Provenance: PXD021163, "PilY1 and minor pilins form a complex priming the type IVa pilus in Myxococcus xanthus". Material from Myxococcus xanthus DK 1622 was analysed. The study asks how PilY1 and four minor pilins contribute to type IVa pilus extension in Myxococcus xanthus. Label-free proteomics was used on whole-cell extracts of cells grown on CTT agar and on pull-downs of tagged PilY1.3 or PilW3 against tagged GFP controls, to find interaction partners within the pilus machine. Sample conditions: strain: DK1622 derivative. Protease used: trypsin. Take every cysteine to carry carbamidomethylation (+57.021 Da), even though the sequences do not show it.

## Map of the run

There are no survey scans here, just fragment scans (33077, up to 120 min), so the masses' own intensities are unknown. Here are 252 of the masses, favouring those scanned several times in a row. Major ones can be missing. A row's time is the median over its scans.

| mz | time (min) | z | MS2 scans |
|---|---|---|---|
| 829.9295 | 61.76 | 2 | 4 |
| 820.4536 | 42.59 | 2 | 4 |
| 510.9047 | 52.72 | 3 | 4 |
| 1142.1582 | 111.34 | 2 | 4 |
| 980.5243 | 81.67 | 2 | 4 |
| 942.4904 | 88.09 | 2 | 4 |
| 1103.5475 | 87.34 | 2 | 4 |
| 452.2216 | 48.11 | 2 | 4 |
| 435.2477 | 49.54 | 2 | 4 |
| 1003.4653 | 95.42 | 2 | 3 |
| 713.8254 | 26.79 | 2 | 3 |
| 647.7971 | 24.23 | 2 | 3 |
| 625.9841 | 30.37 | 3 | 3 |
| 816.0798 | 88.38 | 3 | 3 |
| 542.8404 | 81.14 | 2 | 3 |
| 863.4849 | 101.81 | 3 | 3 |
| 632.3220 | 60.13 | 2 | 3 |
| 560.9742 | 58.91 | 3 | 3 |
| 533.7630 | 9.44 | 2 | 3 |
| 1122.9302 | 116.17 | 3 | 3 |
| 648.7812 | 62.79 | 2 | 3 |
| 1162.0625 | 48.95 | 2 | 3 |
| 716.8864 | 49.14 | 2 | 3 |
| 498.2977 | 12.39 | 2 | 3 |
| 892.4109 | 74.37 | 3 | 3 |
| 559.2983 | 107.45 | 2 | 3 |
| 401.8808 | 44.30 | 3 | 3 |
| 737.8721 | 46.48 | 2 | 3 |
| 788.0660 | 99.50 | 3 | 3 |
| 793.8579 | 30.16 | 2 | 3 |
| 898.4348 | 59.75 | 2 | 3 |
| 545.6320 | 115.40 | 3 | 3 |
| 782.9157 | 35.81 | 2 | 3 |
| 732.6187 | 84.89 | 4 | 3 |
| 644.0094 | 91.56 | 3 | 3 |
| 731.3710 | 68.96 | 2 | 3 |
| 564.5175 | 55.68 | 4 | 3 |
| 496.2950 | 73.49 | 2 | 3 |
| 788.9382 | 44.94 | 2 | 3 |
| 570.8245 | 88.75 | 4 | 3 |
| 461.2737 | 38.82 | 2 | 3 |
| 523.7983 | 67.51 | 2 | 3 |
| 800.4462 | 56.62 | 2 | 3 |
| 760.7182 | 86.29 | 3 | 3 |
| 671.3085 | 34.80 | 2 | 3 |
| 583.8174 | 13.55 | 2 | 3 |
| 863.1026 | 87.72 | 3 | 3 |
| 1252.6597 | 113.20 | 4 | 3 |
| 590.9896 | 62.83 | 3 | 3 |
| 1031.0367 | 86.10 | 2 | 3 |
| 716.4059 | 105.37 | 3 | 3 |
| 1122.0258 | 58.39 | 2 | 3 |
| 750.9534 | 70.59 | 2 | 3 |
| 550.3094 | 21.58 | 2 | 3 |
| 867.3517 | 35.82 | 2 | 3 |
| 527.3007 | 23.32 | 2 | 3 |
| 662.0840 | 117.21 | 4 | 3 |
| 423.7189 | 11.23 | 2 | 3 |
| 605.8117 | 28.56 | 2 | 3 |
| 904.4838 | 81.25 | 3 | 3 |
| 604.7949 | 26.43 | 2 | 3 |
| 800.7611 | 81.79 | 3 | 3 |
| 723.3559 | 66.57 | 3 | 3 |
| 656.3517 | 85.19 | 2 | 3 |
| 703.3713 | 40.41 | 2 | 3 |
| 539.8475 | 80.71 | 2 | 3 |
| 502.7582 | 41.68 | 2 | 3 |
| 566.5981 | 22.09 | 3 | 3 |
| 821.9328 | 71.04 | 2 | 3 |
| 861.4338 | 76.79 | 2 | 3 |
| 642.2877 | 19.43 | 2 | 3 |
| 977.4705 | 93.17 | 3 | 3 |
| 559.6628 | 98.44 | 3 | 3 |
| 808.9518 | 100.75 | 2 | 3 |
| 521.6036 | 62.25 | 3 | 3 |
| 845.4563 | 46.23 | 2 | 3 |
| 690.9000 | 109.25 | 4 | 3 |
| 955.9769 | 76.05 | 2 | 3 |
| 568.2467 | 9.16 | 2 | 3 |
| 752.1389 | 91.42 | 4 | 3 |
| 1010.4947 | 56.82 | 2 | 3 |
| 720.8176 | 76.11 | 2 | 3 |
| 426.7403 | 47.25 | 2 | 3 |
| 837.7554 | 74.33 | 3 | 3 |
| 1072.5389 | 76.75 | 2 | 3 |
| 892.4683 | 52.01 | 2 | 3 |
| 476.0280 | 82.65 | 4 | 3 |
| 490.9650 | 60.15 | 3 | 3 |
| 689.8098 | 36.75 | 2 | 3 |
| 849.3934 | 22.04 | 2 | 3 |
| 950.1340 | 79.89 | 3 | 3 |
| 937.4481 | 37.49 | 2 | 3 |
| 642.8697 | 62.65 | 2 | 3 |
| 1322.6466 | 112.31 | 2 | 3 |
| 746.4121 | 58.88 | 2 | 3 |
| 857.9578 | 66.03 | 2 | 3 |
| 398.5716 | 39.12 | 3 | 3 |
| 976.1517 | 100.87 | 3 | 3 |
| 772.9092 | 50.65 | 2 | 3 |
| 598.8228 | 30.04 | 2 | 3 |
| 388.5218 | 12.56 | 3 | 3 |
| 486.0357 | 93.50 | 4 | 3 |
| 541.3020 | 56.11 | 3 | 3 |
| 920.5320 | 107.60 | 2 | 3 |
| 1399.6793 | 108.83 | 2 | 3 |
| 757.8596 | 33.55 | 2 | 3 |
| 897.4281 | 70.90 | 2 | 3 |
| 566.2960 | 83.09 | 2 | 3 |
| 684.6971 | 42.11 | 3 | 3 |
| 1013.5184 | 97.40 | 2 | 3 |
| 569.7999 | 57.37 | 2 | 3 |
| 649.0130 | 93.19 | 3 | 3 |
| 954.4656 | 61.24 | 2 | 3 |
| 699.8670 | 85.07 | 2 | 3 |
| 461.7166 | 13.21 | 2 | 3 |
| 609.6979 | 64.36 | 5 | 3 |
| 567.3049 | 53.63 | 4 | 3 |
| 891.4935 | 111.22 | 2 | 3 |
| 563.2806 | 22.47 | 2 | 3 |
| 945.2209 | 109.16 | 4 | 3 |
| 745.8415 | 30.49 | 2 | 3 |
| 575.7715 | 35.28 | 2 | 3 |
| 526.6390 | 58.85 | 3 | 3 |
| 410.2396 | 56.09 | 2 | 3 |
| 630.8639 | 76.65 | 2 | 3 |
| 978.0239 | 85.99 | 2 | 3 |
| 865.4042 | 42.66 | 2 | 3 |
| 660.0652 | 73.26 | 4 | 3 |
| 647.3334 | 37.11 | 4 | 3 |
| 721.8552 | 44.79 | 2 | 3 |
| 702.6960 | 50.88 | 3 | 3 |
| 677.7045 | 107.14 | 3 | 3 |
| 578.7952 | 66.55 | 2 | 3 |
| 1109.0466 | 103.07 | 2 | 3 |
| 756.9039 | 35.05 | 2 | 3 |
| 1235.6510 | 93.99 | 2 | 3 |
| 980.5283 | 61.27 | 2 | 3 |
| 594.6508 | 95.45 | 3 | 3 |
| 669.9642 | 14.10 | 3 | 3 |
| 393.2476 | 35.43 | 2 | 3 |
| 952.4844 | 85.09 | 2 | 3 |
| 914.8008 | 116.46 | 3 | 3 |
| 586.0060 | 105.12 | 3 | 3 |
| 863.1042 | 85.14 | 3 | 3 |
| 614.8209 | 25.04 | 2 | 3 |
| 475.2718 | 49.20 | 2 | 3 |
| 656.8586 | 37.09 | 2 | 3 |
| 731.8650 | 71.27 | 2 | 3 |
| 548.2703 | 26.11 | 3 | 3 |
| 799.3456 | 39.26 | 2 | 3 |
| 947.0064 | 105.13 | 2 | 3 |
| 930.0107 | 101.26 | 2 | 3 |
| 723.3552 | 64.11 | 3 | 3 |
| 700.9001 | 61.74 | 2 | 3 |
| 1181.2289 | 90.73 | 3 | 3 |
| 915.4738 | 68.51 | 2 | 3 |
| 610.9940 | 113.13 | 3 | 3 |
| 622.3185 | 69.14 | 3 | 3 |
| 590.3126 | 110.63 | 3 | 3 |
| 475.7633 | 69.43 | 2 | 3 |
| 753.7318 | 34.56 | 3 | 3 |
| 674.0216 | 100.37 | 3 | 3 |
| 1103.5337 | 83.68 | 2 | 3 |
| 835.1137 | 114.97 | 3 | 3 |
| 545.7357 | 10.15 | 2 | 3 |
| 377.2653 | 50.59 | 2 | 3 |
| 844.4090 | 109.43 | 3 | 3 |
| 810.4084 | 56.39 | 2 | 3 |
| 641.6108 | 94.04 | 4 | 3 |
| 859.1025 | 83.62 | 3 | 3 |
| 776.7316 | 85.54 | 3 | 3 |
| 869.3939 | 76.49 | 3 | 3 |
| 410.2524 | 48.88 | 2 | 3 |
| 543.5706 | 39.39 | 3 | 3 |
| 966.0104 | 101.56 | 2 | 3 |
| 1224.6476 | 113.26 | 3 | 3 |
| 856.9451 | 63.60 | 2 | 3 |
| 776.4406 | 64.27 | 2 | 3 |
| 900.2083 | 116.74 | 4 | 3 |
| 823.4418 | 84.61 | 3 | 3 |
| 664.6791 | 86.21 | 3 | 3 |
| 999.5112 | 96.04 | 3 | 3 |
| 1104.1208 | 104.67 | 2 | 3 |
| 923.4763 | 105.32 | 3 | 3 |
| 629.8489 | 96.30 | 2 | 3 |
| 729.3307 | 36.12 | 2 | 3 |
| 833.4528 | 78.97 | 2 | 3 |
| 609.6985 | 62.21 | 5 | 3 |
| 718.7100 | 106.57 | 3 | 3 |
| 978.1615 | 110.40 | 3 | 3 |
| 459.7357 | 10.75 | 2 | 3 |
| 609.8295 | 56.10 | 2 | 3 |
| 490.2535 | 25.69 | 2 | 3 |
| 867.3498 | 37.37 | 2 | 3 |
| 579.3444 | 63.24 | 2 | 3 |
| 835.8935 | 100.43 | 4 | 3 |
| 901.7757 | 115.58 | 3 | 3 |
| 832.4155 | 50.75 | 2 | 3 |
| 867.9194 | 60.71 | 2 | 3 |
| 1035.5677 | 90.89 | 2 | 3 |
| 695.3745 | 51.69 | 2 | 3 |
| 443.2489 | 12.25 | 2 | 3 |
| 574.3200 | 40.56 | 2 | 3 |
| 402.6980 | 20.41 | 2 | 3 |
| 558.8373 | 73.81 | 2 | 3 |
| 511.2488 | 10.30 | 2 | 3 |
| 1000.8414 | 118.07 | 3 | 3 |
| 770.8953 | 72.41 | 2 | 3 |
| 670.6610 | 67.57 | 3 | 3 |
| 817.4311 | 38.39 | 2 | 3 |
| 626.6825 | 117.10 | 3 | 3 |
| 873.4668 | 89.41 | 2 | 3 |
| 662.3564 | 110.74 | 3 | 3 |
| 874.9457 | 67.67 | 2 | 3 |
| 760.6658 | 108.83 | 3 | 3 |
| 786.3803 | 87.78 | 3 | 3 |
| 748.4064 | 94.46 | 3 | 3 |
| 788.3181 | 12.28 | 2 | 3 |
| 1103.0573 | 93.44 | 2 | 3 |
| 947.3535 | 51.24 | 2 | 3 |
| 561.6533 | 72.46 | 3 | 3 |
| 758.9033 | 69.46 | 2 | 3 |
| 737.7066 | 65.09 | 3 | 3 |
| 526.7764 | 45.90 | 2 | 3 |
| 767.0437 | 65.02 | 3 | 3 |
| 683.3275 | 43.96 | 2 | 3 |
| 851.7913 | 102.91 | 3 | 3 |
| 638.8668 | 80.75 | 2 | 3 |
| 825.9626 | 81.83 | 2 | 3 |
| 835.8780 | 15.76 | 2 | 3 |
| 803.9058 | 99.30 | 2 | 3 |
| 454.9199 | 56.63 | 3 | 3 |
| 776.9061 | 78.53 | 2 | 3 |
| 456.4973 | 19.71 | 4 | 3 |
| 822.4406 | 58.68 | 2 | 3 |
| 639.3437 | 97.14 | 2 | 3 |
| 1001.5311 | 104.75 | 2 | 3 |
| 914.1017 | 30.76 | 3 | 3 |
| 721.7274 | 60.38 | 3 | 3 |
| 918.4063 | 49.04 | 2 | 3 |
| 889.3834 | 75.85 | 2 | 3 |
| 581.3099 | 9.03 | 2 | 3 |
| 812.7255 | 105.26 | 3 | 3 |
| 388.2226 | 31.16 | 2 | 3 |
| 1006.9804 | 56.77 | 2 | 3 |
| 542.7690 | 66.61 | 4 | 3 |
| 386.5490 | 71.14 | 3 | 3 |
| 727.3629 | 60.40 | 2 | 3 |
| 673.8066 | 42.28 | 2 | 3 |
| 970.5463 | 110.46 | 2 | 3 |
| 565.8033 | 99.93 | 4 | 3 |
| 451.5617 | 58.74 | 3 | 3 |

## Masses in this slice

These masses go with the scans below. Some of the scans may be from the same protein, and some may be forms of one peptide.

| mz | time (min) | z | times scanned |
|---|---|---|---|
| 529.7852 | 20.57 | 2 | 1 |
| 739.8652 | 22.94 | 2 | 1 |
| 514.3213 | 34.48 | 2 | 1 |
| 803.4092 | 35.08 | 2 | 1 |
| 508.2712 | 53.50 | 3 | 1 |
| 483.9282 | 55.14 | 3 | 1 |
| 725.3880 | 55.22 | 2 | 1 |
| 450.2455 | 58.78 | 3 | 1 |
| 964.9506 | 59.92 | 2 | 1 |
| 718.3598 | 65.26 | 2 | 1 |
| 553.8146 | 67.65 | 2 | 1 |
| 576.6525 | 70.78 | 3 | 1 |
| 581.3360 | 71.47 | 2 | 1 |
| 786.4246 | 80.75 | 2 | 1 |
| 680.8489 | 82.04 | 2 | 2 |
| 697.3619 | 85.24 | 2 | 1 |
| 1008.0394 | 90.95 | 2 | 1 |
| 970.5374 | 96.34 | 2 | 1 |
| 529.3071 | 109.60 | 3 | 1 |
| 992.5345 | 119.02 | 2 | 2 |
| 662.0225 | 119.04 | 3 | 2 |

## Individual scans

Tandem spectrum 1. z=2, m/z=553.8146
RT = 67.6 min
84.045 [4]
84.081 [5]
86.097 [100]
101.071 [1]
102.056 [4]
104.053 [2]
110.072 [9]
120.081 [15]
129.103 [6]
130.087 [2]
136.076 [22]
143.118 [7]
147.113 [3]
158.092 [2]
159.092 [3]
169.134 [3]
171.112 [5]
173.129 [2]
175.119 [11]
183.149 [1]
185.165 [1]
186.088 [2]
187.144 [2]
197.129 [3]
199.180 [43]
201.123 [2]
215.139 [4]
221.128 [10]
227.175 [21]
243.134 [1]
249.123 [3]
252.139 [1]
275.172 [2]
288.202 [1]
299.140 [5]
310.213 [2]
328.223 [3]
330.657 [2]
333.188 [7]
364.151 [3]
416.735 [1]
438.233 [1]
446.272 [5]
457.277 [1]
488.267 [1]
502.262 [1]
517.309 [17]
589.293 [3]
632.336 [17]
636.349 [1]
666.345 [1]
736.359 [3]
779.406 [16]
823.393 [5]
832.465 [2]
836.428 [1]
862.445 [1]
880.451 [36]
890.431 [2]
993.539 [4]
Proposed sequence: LLTFDALGTR (prob. 0.99)
Identified fragments: 86.10 immonium L/I, 120.08 immonium F, 143.12 int(LG-CO), 158.09 y1-NH3, 171.11 int(LG), 175.12 y1, 187.14 int(LT-CO), 197.13 int(LT-H2O), 199.18 a2, 215.14 int(LT), 221.13 int(TF-CO), 227.18 b2, 249.12 int(TF), 310.21 b3-H2O, 328.22 b3, 333.19 y3, 364.15 int(TFD), 446.27 y4, 457.28 b4-H2O, 488.27 y9-H2O(2+), 517.31 y5, 632.34 y6, 779.41 y7, 862.45 y8-H2O, 880.45 y8, 993.54 y9

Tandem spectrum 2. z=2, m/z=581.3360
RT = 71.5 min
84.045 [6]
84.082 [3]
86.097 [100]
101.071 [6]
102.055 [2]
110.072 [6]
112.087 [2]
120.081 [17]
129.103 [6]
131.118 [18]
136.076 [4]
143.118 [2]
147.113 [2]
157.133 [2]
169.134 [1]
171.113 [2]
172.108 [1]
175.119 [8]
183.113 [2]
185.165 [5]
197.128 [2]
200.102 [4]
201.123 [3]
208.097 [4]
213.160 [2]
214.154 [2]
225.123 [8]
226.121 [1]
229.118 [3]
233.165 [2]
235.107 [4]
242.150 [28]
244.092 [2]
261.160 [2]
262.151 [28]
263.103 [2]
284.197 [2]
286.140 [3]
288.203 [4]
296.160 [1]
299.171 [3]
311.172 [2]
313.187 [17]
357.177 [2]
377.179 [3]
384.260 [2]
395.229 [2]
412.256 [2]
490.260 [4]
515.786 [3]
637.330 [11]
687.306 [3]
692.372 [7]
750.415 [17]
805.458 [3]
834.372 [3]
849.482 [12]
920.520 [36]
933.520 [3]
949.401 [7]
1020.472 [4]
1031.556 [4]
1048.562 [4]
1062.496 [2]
Proposed sequence: IQAVLFLDSR (prob. 0.99)
Identified fragments: 84.05 immonium Q-NH3, 86.10 immonium L/I, 101.07 immonium Q, 112.09 immonium R-NH3, 120.08 immonium F, 143.12 int(AV-CO), 171.11 int(AV), 172.11 int(QA-CO), 175.12 y1, 185.17 int(VL-CO), 200.10 int(QA), 201.12 int(LD-CO), 213.16 int(VL), 214.15 a2, 225.12 b2-NH3, 229.12 int(LD), 233.17 int(LF-CO), 242.15 b2, 261.16 int(LF), 262.15 y2, 284.20 int(AVL), 296.16 b3-NH3, 299.17 int(QAV), 313.19 b3, 377.18 y3, 384.26 a4, 395.23 b4-NH3, 412.26 b4, 490.26 y4, 515.79 y9-H2O(2+), 637.33 y5, 750.42 y6, 849.48 y7, 920.52 y8, 1031.56 y9-NH3

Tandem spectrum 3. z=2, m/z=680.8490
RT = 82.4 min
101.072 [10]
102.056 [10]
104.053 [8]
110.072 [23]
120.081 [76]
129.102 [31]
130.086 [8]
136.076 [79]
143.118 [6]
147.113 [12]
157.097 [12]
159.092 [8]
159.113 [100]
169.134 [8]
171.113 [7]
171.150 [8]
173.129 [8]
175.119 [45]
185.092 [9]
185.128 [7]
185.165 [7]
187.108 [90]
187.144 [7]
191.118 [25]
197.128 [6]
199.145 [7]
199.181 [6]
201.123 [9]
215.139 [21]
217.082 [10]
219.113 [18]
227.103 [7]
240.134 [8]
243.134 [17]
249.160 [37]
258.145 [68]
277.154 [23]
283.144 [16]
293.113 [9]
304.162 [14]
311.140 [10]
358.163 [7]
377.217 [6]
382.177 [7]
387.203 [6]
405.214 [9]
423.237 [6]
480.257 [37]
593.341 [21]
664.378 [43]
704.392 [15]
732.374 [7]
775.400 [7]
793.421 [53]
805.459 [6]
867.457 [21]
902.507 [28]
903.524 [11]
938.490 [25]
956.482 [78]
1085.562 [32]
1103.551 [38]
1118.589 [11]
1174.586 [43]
Proposed sequence: SVAFYEALGFTR (prob. 0.99)
Identified fragments: 102.06 immonium E, 120.08 immonium F, 136.08 immonium Y, 143.12 int(VA-CO), 159.11 a2, 171.11 int(VA), 175.12 y1, 185.13 int(AL), 187.11 b2, 191.12 int(AF-CO), 219.11 int(AF), 240.13 b3-H2O, 258.15 b3, 283.14 int(FY-CO), 293.11 int(YE), 311.14 int(FY), 377.22 a4, 382.18 int(AFY), 387.20 b4-H2O, 405.21 b4, 423.24 y3, 480.26 y4, 593.34 y5, 664.38 y6, 793.42 y7, 956.48 y8, 1103.55 y9, 1174.59 y10

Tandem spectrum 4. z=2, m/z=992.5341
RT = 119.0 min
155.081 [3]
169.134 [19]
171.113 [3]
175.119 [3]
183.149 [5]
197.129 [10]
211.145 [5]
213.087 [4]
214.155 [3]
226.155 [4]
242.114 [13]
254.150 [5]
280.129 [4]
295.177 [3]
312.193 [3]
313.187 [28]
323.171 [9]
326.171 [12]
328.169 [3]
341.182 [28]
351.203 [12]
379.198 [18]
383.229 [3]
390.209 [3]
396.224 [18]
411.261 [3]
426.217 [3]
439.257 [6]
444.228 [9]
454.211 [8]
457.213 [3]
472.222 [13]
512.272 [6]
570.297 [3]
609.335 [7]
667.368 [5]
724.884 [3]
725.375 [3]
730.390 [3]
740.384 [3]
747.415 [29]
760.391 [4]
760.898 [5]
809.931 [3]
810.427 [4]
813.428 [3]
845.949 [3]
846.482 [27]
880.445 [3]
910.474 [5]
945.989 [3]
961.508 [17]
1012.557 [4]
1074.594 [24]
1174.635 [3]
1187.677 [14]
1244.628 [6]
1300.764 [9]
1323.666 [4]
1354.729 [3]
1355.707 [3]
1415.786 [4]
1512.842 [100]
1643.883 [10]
Proposed sequence: SGPVMPDLIIDVPLFSQR (prob. 0.99)
Identified fragments: 155.08 int(GP), 169.13 int(PV-CO), 175.12 y1, 183.15 int(PL-CO), 197.13 int(PV), 211.15 int(PL), 213.09 int(PD), 242.11 b3, 254.15 int(GPV), 313.19 a4, 323.17 b4-H2O, 326.17 int(PDL), 328.17 int(PVM), 341.18 b4, 390.21 y3, 439.26 int(PDLI), 444.23 a5, 454.21 b5-H2O, 457.21 int(MPDL), 472.22 b5, 667.37 int(PDLIID), 730.39 y6-NH3, 747.42 y6, 846.48 y7, 910.47 b9, 961.51 y8, 1074.59 y9, 1187.68 y10, 1300.76 y11, 1415.79 y12, 1512.84 y13, 1643.88 y14

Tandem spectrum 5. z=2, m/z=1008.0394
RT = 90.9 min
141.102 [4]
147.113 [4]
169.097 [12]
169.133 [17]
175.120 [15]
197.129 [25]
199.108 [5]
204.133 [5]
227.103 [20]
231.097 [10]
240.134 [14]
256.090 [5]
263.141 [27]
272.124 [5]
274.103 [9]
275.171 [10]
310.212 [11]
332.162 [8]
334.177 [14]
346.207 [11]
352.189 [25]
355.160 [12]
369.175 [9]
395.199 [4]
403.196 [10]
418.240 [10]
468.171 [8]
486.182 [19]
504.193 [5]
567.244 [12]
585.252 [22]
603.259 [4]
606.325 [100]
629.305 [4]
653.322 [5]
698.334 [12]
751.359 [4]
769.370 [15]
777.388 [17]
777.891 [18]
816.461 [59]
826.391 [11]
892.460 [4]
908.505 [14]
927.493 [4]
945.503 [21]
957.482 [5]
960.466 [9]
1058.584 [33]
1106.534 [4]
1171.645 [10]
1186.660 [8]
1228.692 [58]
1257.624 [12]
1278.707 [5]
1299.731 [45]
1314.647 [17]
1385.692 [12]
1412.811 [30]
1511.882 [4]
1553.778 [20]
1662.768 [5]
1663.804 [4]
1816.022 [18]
Proposed sequence: TEDGTVLAGIIEPIPYAAGK (prob. 0.99)
Identified fragments: 147.11 y1, 199.11 int(EP-CO), 204.13 y2, 227.10 int(EP), 231.10 b2, 256.09 int(DGT-H2O), 274.10 int(DGT), 275.17 y3, 346.21 y4, 403.20 int(PYAA), 486.18 b5-H2O, 504.19 b5, 585.25 b6-H2O, 603.26 b6, 606.33 y6, 698.33 b7-H2O, 769.37 b8-H2O, 816.46 y8, 826.39 b9-H2O, 927.49 y9-H2O, 945.50 y9, 957.48 b10, 1058.58 y10, 1228.69 y12, 1299.73 y13, 1412.81 y14, 1511.88 y15
Another precursor seems to contribute: FSPEPAAGPSLSIMSFGYR [z=2] - 175.12 y1, 332.16 b3, 629.31 y5, 960.47 y8, 1257.62 y11, 1314.65 y12, 1385.69 y13, 1553.78 y15

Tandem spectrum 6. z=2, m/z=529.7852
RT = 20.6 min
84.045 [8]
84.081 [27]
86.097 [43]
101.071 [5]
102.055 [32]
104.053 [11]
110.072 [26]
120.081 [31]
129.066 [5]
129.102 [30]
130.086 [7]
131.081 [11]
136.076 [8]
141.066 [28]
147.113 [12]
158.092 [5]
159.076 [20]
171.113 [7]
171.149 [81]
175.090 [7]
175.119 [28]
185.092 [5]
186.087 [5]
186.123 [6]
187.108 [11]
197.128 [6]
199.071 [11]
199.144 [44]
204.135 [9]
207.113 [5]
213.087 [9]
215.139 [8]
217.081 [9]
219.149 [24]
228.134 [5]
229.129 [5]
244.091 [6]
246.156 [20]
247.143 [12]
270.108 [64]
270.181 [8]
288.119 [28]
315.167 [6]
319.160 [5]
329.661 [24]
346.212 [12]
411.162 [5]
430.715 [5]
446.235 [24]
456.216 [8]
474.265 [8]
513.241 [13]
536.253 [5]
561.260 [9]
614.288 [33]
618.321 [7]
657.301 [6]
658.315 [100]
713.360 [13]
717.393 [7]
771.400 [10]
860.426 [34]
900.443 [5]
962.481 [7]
Proposed sequence: VVFVTGHDGK (prob. 0.99)
Identified fragments: 84.08 immonium K-NH3, 110.07 immonium H, 120.08 immonium F, 129.10 y1-H2O, 130.09 y1-NH3, 147.11 y1, 171.15 a2, 186.12 y2-H2O, 187.11 y2-NH3, 199.14 b2, 204.14 y2, 319.16 y3, 346.21 b3, 411.16 int(TGHD), 430.72 y8(2+), 456.22 y4, 513.24 y5, 614.29 y6, 713.36 y7, 860.43 y8
Another precursor seems to contribute: ASELPDAEAR [z=2] - 159.08 b2, 175.12 y1, 246.16 y2, 288.12 b3, 446.24 y4, 561.26 y5, 658.32 y6, 771.40 y7, 900.44 y8

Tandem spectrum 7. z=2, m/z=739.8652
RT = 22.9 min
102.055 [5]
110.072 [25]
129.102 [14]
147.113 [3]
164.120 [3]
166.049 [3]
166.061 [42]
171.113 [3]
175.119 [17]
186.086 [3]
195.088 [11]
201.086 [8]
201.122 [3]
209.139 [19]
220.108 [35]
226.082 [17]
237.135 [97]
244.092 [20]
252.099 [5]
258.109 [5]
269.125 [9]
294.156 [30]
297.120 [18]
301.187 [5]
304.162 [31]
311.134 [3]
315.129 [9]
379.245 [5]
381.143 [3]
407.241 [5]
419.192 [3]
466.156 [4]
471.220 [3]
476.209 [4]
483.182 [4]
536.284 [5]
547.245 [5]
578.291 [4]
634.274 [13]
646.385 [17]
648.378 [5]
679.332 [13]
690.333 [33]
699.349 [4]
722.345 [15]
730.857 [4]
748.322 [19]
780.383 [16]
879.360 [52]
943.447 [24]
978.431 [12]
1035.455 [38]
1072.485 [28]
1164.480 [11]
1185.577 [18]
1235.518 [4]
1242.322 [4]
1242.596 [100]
Proposed sequence: VHGLEYTTAASSSR (prob. 0.99)
Identified fragments: 102.06 immonium E, 110.07 immonium H, 171.11 int(GL), 175.12 y1, 195.09 int(HG), 209.14 a2, 237.14 b2, 294.16 b3, 379.25 a4, 407.24 b4, 419.19 y4-NH3, 536.28 b5, 578.29 y6, 679.33 y7, 690.33 y13(2+), 699.35 b6, 730.86 precursor-H2O(2+), 780.38 y8, 943.45 y9, 1072.49 y10, 1185.58 y11, 1242.60 y12
Another precursor seems to contribute: ENAEGVMNSAGDER [z=2] - 244.09 b2, 304.16 y2, 315.13 b3, 476.21 y4, 547.25 y5, 748.32 y7, 879.36 y8, 978.43 y9, 1035.46 y10

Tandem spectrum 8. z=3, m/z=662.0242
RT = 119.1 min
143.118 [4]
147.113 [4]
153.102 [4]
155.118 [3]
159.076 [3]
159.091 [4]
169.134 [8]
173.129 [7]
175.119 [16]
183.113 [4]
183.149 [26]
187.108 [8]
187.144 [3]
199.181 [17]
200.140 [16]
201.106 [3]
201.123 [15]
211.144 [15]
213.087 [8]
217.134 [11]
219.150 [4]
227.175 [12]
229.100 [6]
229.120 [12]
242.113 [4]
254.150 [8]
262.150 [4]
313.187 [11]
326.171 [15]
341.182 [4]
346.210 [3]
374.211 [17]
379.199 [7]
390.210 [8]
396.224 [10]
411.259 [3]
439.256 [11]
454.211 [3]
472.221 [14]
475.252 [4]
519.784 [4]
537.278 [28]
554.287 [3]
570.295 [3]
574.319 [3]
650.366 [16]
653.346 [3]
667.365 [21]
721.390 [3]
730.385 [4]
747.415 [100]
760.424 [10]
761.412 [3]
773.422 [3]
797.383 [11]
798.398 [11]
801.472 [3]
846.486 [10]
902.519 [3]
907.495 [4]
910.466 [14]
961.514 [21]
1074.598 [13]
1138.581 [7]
Same neutral mass as scan 4, in a different charge state and at about the same time. The peaks in common include scan 4's b5, b9, y1, y3, y6, y7, y8 and y9.
Proposed sequence: SGPVMPDLIIDVPLFSQR (prob. 0.99)
Identified fragments: 175.12 y1, 183.15 int(PL-CO), 199.18 int(LI-CO), 201.11 int(MP-CO), 201.12 int(DL-CO), 211.14 int(PL), 213.09 int(PD), 227.18 int(LI), 229.10 int(MP), 229.12 int(DL), 242.11 b3, 254.15 int(GPV), 313.19 a4, 326.17 int(PDL), 341.18 b4, 374.21 y6(2+), 390.21 y3, 439.26 int(PDLI), 454.21 b5-H2O, 472.22 b5, 537.28 y4, 650.37 y5, 667.37 int(PDLIID), 730.39 y6-NH3, 747.42 y6, 797.38 b8, 846.49 y7, 910.47 b9, 961.51 y8, 1074.60 y9, 1138.58 b11

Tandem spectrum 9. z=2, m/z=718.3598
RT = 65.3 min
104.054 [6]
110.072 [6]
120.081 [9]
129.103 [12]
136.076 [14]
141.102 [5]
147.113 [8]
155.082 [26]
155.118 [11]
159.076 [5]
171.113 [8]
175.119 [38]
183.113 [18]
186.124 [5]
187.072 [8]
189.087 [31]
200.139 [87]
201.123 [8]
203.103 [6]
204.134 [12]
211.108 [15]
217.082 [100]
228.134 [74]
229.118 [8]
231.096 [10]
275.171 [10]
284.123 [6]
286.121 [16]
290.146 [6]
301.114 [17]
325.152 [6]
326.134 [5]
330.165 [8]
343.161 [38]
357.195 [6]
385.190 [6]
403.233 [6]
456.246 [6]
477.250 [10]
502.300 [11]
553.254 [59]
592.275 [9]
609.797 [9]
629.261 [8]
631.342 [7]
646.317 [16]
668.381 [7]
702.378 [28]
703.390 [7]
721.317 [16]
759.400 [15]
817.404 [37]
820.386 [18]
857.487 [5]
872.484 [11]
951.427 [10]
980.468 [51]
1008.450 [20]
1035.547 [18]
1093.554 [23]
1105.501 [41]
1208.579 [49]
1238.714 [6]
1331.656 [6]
Proposed sequence: NLDLYDAEVIDR (prob. 0.99)
Identified fragments: 136.08 immonium Y, 159.08 int(DA-CO), 175.12 y1, 187.07 int(DA), 200.14 a2, 201.12 int(LD-CO), 211.11 b2-NH3, 228.13 b2, 229.12 int(LD), 290.15 y2, 325.15 b3-H2O, 326.13 b3-NH3, 343.16 b3, 403.23 y3, 456.25 b4, 502.30 y4, 631.34 y5, 702.38 y6, 817.40 y7, 980.47 y8, 1093.55 y9, 1208.58 y10
Another precursor seems to contribute: SELPGMVEDAMAGK [z=2] - 147.11 y1, 204.13 y2, 217.08 b2, 275.17 y3, 330.17 b3, 477.25 y5, 592.28 y6, 721.32 y7, 820.39 y8, 951.43 y9, 1008.45 y10, 1105.50 y11

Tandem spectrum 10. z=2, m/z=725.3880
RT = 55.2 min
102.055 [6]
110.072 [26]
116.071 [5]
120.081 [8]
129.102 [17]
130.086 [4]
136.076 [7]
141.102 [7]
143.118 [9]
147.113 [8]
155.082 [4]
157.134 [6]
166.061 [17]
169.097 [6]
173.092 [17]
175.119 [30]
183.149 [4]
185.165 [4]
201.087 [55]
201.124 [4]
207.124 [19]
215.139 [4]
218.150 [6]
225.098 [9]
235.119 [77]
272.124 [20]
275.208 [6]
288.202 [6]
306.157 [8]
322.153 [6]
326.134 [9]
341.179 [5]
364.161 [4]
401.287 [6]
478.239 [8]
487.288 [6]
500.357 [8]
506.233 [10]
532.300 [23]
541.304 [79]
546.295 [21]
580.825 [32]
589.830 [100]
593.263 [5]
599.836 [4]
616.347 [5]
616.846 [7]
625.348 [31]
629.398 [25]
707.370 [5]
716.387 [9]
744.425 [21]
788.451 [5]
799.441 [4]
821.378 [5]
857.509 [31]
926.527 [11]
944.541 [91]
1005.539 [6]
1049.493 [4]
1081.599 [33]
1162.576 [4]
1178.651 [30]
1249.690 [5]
Proposed sequence: AEAPHSLDEVLLR (prob. 0.99)
Identified fragments: 102.06 immonium E, 110.07 immonium H, 141.10 int(AP-CO), 169.10 int(AP), 173.09 a2, 175.12 y1, 201.09 b2, 201.12 int(SL), 207.12 int(PH-CO), 225.10 int(HS), 235.12 int(PH), 272.12 b3, 288.20 y2, 306.16 int(APH), 322.15 int(PHS), 401.29 y3, 478.24 a5, 500.36 y4, 506.23 b5, 532.30 y9-H2O(2+), 541.30 y9(2+), 580.83 y10-H2O(2+), 589.83 y10(2+), 593.26 b6, 616.35 y11-H2O(2+), 616.85 y11-H2O(2+) M+1, 625.35 y11(2+), 629.40 y5, 716.39 precursor-H2O(2+), 744.43 y6, 821.38 b8, 857.51 y7, 926.53 y8-H2O, 944.54 y8, 1049.49 b10, 1081.60 y9, 1162.58 b11, 1178.65 y10, 1249.69 y11

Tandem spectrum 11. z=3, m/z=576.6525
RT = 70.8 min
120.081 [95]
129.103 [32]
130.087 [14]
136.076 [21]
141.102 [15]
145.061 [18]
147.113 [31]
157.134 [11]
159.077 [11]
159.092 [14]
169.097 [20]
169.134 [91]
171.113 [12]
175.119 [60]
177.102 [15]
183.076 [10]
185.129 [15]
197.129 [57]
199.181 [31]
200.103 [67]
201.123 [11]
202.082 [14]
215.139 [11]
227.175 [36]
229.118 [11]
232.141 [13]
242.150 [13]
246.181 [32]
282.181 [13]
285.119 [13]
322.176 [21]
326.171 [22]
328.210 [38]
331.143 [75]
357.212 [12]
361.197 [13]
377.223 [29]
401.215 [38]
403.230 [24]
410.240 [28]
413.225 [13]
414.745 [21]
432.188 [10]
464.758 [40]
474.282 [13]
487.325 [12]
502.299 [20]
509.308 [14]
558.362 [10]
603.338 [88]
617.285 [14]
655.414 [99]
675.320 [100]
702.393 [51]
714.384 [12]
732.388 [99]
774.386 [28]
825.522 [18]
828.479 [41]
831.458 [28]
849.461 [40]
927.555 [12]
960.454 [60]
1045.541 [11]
Proposed sequence: RAGAGFDVEGLPALQVK (prob. 0.99)
Identified fragments: 120.08 immonium F, 129.10 y1-H2O, 130.09 y1-NH3, 147.11 y1, 200.10 int(AGA), 246.18 y2, 282.18 int(LPA), 328.21 y6(2+), 357.21 y3-NH3, 410.24 int(PALQ), 413.23 b5, 487.33 y4, 509.31 int(PALQV), 558.36 y5, 655.41 y6, 675.32 b7, 774.39 b8, 825.52 y8, 960.45 b10

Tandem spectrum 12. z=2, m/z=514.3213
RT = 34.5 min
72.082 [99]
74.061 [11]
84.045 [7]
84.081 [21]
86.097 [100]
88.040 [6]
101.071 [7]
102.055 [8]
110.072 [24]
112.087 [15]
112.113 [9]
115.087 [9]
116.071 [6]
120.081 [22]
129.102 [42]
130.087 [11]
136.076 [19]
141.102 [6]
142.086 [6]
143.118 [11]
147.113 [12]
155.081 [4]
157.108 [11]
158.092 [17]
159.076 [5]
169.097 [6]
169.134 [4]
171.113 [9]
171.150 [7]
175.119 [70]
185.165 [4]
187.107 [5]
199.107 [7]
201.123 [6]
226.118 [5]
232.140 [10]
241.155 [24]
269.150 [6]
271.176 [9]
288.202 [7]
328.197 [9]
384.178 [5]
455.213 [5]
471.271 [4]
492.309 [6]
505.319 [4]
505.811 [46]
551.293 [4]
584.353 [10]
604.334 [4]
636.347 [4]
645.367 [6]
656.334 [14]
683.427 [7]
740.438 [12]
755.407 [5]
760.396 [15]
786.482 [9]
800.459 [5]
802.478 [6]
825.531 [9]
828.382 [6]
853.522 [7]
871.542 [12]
Proposed sequence: RGTGVLVGLR (prob. 0.99)
Identified fragments: 72.08 immonium V, 74.06 immonium T, 86.10 immonium L/I, 112.09 immonium R-NH3, 143.12 int(GL-CO), 157.11 y1-H2O, 158.09 y1-NH3, 159.08 int(GT), 171.11 int(GL), 175.12 y1, 271.18 y2-NH3, 288.20 y2, 328.20 y3-NH3, 471.27 b5, 505.32 precursor-H2O(2+), 505.81 precursor-NH3(2+), 584.35 b6, 683.43 b7, 740.44 b8, 825.53 a9, 853.52 b9, 871.54 y9

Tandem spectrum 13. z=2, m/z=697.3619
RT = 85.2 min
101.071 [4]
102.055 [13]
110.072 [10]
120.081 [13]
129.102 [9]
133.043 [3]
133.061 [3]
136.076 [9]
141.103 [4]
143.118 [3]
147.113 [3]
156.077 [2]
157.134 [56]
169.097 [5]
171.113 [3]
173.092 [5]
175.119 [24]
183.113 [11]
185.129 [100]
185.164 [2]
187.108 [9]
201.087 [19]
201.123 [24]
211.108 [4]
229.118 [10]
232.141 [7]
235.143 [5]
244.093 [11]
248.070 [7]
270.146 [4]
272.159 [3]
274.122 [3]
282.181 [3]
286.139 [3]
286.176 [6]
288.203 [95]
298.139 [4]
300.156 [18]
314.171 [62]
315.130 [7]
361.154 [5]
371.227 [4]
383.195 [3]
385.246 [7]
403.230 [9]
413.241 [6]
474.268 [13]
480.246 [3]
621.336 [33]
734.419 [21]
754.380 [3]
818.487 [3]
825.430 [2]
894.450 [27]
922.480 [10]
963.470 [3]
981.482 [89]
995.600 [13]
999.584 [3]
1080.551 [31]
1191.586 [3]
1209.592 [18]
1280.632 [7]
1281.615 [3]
Proposed sequence: LAEVSCLFADIR (prob. 0.99)
Identified fragments: 102.06 immonium E, 120.08 immonium F, 133.04 immonium C(cam), 157.13 a2, 169.10 int(VS-H2O), 173.09 int(AE-CO), 175.12 y1, 185.13 b2, 187.11 int(VS), 201.09 int(AE), 201.12 int(EV-CO), 211.11 int(EV-H2O), 229.12 int(EV), 248.07 int(SC), 274.12 int(CL), 286.18 a3, 288.20 y2, 300.16 int(AEV), 314.17 b3, 361.15 int(SCL), 385.25 a4, 403.23 y3, 413.24 b4, 474.27 y4, 621.34 y5, 734.42 y6, 894.45 y7, 963.47 y8-H2O, 981.48 y8, 1080.55 y9, 1191.59 y10-H2O, 1209.59 y10, 1280.63 y11

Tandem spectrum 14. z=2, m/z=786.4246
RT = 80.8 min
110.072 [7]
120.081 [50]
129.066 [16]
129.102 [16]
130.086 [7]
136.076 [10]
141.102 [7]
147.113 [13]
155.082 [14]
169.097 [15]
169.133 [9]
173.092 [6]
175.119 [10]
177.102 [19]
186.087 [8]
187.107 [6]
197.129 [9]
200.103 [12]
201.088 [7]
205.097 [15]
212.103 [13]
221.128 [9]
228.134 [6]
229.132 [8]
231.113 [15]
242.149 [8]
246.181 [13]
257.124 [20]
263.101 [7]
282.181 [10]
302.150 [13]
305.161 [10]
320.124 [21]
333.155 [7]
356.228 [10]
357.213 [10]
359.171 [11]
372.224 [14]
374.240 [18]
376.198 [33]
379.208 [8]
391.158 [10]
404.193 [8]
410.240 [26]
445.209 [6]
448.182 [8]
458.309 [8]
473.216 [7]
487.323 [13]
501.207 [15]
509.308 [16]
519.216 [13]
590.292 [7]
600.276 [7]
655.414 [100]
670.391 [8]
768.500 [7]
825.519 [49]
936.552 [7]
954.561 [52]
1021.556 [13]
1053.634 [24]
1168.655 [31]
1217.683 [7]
Relative to scan 11, the neutral mass is about 156.10 Da lighter. The peaks in common include scan 11's y1, y2, y4, y6 and y8. Moved by the same mass: scan 11's b5 to 257.12 (b4 here), b7 to 519.22 (b6 here).
Proposed sequence: AGAGFDVEGLPALQVK (prob. 0.99)
Identified fragments: 120.08 immonium F, 129.07 b2, 129.10 y1-H2O, 130.09 y1-NH3, 141.10 int(PA-CO), 147.11 y1, 169.10 int(PA), 177.10 int(GF-CO), 186.09 int(GAG), 200.10 b3, 205.10 int(GF), 228.13 int(QV), 242.15 int(LQ), 246.18 y2, 257.12 b4, 263.10 int(FD), 282.18 int(LPA), 320.12 int(GFD), 333.16 int(GAGF), 356.23 y3-H2O, 357.21 y3-NH3, 374.24 y3, 376.20 a5, 404.19 b5, 410.24 int(PALQ), 487.32 y4, 501.21 b6-H2O, 509.31 int(PALQV), 519.22 b6, 600.28 b7-H2O, 655.41 y6, 768.50 y7, 825.52 y8, 936.55 y9-H2O, 954.56 y9, 1053.63 y10, 1168.66 y11

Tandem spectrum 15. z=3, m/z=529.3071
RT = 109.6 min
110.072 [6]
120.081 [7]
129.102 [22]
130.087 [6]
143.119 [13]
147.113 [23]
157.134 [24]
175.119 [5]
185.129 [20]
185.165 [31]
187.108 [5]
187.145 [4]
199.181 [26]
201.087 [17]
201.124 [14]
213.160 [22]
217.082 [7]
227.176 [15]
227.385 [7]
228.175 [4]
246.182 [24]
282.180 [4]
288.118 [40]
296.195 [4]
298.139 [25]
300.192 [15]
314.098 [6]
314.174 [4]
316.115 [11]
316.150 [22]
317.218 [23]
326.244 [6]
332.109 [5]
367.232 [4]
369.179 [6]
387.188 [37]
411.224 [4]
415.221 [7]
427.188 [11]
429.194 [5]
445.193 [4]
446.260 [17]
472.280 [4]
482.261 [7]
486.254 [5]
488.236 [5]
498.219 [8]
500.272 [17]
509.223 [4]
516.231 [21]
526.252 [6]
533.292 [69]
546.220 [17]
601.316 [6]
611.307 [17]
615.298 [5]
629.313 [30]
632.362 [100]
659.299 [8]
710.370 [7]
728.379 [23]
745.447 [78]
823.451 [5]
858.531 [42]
Proposed sequence: LAEDSLVILVSEAVK (prob. 0.99)
Identified fragments: 129.10 y1-H2O, 130.09 y1-NH3, 147.11 y1, 157.13 a2, 185.13 b2, 185.17 int(LV-CO), 187.11 int(VS), 199.18 int(IL-CO), 201.09 int(AE), 201.12 int(SL), 213.16 int(LV), 217.08 int(SE), 227.18 int(IL), 246.18 y2, 288.12 int(SEA), 298.14 int(DSL-H2O), 300.19 y3-NH3, 314.10 int(EDS-H2O), 314.17 b3, 316.12 int(AED), 316.15 int(DSL), 317.22 y3, 326.24 int(LVI), 332.11 int(EDS), 387.19 int(VSEA), 415.22 int(DSLV), 429.19 b4, 445.19 int(EDSL), 446.26 y4, 488.24 a5, 498.22 b5-H2O, 516.23 b5, 533.29 y5, 601.32 a6, 611.31 b6-H2O, 629.31 b6, 632.36 y6, 710.37 b7-H2O, 728.38 b7, 745.45 y7, 823.45 b8-H2O, 858.53 y8

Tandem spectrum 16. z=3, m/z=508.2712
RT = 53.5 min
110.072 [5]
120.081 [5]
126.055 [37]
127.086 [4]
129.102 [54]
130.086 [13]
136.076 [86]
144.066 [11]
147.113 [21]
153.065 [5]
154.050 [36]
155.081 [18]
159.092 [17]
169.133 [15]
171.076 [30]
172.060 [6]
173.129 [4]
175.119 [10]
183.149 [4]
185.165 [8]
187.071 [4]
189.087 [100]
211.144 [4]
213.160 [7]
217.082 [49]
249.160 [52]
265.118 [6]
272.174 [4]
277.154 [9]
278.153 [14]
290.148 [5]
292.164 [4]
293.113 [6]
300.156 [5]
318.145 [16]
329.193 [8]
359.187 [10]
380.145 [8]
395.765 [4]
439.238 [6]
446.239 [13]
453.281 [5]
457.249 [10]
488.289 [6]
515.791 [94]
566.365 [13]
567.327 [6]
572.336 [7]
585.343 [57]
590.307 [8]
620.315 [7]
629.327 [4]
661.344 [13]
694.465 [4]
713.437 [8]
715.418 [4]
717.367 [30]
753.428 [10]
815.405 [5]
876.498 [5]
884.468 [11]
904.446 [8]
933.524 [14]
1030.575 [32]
Proposed sequence: SEYLPGYKPPLMK (prob. 0.99)
Identified fragments: 127.09 int(PG-CO), 129.10 y1-H2O, 130.09 y1-NH3, 136.08 immonium Y, 147.11 y1, 155.08 int(PG), 183.15 int(LP-CO), 189.09 a2, 211.14 int(LP), 217.08 b2, 249.16 int(YL-CO), 265.12 int(EY-CO), 277.15 int(YL), 278.15 y2, 292.16 int(YK), 293.11 int(EY), 318.15 int(PGY), 380.15 b3, 439.24 int(PPLM), 446.24 int(PGYK), 488.29 y4, 515.79 y9(2+), 572.34 y10(2+), 585.34 y5, 713.44 y6, 876.50 y7, 933.52 y8, 1030.58 y9

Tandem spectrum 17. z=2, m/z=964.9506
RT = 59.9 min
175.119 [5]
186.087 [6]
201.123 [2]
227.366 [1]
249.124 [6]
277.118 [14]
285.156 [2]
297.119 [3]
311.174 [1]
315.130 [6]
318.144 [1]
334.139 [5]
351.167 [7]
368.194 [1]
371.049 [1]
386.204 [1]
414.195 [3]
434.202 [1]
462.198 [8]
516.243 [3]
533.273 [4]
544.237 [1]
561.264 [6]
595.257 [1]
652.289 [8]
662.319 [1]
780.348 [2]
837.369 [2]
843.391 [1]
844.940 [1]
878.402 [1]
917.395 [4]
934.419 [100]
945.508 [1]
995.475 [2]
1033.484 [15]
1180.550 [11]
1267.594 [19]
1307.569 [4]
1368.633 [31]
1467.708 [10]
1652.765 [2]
Proposed sequence: FEGQVTSFVPGQGPCYR (prob. 0.99)
Identified fragments: 175.12 y1, 186.09 int(GQ), 201.12 int(VT), 249.12 a2, 277.12 b2, 285.16 int(GQV), 297.12 int(EGQ-H2O), 315.13 int(EGQ), 334.14 b3, 386.20 int(GQVT), 414.20 int(EGQV), 434.20 a4, 462.20 b4, 533.27 a5, 544.24 b5-NH3, 561.26 b5, 595.26 y4, 652.29 y5, 662.32 b6, 780.35 y6, 837.37 y7, 878.40 b8-H2O, 917.40 y8-NH3, 934.42 y8, 995.48 b9, 1033.48 y9, 1180.55 y10, 1267.59 y11, 1368.63 y12, 1467.71 y13, 1652.77 y15

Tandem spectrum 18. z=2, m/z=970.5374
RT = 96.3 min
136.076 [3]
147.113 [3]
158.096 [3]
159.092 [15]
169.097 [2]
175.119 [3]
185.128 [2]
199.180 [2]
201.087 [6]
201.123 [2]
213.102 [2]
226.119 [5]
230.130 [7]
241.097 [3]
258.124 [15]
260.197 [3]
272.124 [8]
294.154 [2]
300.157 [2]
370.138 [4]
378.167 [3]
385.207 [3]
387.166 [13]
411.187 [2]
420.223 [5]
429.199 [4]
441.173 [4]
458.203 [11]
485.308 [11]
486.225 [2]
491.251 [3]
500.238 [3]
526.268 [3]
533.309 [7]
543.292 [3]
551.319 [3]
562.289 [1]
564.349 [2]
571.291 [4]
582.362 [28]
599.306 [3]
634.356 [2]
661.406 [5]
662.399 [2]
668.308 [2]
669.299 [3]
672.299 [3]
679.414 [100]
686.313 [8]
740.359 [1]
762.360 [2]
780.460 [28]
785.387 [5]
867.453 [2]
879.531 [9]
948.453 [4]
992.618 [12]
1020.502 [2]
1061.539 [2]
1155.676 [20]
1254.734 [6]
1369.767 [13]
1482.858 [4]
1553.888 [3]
Proposed sequence: WAEALDVYLVTPPPQLK (prob. 0.90)
Identified fragments: 136.08 immonium Y, 147.11 y1, 159.09 immonium W, 185.13 int(AL), 201.09 int(AE), 201.12 int(VT), 226.12 int(PQ), 230.13 a2, 258.12 b2, 260.20 y2, 272.12 int(AEA), 300.16 int(ALD), 378.17 int(DVY), 385.21 int(AEAL), 387.17 b3, 420.22 int(PPPQ), 429.20 int(EALD), 458.20 b4, 485.31 y4, 491.25 int(LDVY), 533.31 int(PPPQL), 543.29 a5, 571.29 b5, 582.36 y5, 668.31 b6-H2O, 679.41 y6, 686.31 b6, 780.46 y7, 785.39 b7, 879.53 y8, 948.45 b8, 992.62 y9, 1061.54 b9, 1155.68 y10, 1254.73 y11, 1369.77 y12, 1482.86 y13, 1553.89 y14

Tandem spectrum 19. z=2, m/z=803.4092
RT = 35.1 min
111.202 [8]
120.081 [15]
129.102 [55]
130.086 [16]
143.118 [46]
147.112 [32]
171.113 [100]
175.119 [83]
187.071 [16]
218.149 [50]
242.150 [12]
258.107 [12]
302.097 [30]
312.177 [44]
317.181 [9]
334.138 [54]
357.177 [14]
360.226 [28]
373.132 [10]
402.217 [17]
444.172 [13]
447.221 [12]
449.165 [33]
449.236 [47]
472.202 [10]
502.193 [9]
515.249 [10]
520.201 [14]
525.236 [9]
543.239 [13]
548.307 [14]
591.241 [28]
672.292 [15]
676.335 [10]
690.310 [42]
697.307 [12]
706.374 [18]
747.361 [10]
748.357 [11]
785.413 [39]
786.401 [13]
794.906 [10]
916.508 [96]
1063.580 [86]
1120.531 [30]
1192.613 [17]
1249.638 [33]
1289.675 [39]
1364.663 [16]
Proposed sequence: VAADGEFIPSAVHHR (prob. 0.99)
Identified fragments: 120.08 immonium F, 143.12 a2, 171.11 b2, 175.12 y1, 187.07 int(AD), 242.15 b3, 258.11 int(AAD), 302.10 int(DGE), 312.18 y2, 334.14 int(GEF), 357.18 b4, 402.22 y7(2+), 447.22 int(GEFI), 449.17 int(DGEF), 449.24 y3, 515.25 a6, 525.24 b6-H2O, 543.24 b6, 548.31 y4, 672.29 b7-H2O, 690.31 b7, 706.37 y6, 785.41 y7-H2O, 786.40 y7-NH3, 794.91 precursor-NH3(2+), 916.51 y8, 1063.58 y9, 1192.61 y10, 1249.64 y11, 1364.66 y12

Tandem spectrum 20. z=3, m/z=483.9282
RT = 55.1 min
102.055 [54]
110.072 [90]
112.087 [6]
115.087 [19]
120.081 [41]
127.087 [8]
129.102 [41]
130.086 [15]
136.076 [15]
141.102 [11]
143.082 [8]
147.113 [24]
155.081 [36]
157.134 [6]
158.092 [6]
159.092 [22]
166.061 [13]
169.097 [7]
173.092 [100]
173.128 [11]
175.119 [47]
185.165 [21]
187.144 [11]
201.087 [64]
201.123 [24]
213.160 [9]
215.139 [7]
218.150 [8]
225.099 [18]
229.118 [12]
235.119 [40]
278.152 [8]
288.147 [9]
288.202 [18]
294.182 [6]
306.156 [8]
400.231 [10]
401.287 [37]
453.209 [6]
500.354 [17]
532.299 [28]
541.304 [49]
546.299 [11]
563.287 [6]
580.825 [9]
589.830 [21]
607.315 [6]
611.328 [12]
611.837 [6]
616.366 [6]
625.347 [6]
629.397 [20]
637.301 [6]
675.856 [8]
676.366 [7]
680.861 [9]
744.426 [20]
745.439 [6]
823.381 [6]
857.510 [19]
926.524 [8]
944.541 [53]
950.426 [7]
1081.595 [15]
The same neutral mass as scan 10, in a different charge state and at about the same time. Recurring here: scan 10's y5, y6, y7, y8, y9, y9(2+), y10(2+) and y11(2+).
Proposed sequence: AEAPHSLDEVLLR (prob. 0.99)
Identified fragments: 102.06 immonium E, 110.07 immonium H, 112.09 immonium R-NH3, 141.10 int(AP-CO), 158.09 y1-NH3, 169.10 int(AP), 173.09 a2, 173.13 int(SL-CO), 175.12 y1, 185.17 int(VL-CO), 201.09 b2, 201.12 int(SL), 213.16 int(VL), 225.10 int(HS), 229.12 int(LD), 235.12 int(PH), 288.20 y2, 306.16 int(APH), 401.29 y3, 453.21 int(HSLD), 500.35 y4, 532.30 y9-H2O(2+), 541.30 y9(2+), 580.83 y10-H2O(2+), 589.83 y10(2+), 625.35 y11(2+), 629.40 y5, 680.86 y12-H2O(2+), 744.43 y6, 857.51 y7, 926.52 y8-H2O, 944.54 y8, 950.43 b9, 1081.60 y9

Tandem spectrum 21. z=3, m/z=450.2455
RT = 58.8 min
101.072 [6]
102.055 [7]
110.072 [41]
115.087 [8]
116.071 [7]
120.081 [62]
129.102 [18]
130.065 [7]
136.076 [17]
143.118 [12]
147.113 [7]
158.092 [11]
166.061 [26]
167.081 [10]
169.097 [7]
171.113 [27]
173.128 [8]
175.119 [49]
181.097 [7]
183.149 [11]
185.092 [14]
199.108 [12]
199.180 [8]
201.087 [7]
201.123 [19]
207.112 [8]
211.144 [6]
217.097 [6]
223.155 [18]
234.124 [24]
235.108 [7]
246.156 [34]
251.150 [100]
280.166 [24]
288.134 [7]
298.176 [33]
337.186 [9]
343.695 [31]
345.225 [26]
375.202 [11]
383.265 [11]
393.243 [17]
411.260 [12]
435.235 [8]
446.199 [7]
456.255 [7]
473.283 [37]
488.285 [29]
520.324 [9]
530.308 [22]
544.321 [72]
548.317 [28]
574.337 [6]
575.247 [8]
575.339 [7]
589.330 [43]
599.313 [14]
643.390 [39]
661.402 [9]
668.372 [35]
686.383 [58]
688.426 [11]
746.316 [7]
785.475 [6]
Proposed sequence: FSAAESIVAQGIR (prob. 0.99)
Identified fragments: 101.07 immonium Q, 102.06 immonium E, 120.08 immonium F, 158.09 y1-NH3, 175.12 y1, 207.11 a2, 217.10 b2-H2O, 235.11 b2, 288.13 b3-H2O, 345.23 y3, 456.26 y4-NH3, 473.28 y4, 544.32 y5, 575.25 b6-H2O, 643.39 y6

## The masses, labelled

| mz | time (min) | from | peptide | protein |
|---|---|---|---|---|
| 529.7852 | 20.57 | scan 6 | VVFVTGHDGK | Response regulator (Q1DF41) |
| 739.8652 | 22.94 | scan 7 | VHGLEYTTAASSSR | Adenylate cyclase (Q1D5D7) |
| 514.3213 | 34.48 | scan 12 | RGTGVLVGLR | Glyoxalase family protein (Q1CZB5) |
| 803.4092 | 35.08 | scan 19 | VAADGEFIPSAVHHR | Adenylate cyclase (Q1D5D7) |
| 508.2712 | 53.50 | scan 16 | SEYLPGYKPPLMK | Immunity MXAN-0049 protein domain-containing protein (Q1DAJ6) |
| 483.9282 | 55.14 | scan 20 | AEAPHSLDEVLLR | Glyoxalase family protein (Q1CZB5) |
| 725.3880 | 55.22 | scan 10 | AEAPHSLDEVLLR | Glyoxalase family protein (Q1CZB5) |
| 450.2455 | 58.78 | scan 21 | FSAAESIVAQGIR | Adenylate cyclase (Q1D5D7) |
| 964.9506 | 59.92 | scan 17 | FEGQVTSFVPGQGPCYR | Molybdopterin-synthase adenylyltransferase (Q1D966) |
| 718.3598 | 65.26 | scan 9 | NLDLYDAEVIDR | Immunity MXAN-0049 protein domain-containing protein (Q1DAJ6) |
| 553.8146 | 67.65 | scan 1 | LLTFDALGTR | Molybdopterin-synthase adenylyltransferase (Q1D966) |
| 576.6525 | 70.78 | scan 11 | RAGAGFDVEGLPALQVK | Adenylate cyclase (Q1D5D7) |
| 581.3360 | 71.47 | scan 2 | IQAVLFLDSR | Adenylate cyclase (Q1D5D7) |
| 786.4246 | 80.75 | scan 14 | AGAGFDVEGLPALQVK | Adenylate cyclase (Q1D5D7) |
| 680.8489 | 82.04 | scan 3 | SVAFYEALGFTR | Glyoxalase family protein (Q1CZB5) |
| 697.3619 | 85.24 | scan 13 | LAEVSCLFADIR | Adenylate cyclase (Q1D5D7) |
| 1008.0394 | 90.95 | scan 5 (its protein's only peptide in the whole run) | TEDGTVLAGIIEPIPYAAGK | Hydrolase, haloacid dehalogenase-like family (Q1DGA6) (rests on one peptide) |
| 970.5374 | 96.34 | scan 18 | WAEALDVYLVTPPPQLK | Glyoxalase family protein (Q1CZB5) |
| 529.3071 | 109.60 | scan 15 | LAEDSLVILVSEAVK | Immunity MXAN-0049 protein domain-containing protein (Q1DAJ6) |
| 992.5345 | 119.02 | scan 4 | SGPVMPDLIIDVPLFSQR | Immunity MXAN-0049 protein domain-containing protein (Q1DAJ6) |
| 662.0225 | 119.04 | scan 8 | SGPVMPDLIIDVPLFSQR | Immunity MXAN-0049 protein domain-containing protein (Q1DAJ6) |

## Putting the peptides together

- Scans 1 and 17: 2 peptides of Molybdopterin-synthase adenylyltransferase (MXAN_2588, Q1D966). These scans cover residues 287-303 and 354-363 of its 399 residues.
- Scans 2, 7, 11, 13, 14, 19 and 21: 7 peptides of Adenylate cyclase (MXAN_3956, Q1D5D7). These scans cover residues 230-244, 279-291, 304-313, 382-393, 535-551 and 562-575 of its 577 residues.
- Scans 3, 10, 12, 18 and 20: 4 peptides of Glyoxalase family protein (MXAN_6123, Q1CZB5). These scans cover residues 16-27, 39-55 and 60-82 of its 119 residues.
- Scans 4, 8, 9, 15 and 16: 4 peptides of Immunity MXAN-0049 protein domain-containing protein (MXAN_2099, Q1DAJ6). These scans cover residues 21-38, 50-61, 87-99 and 118-132 of its 154 residues.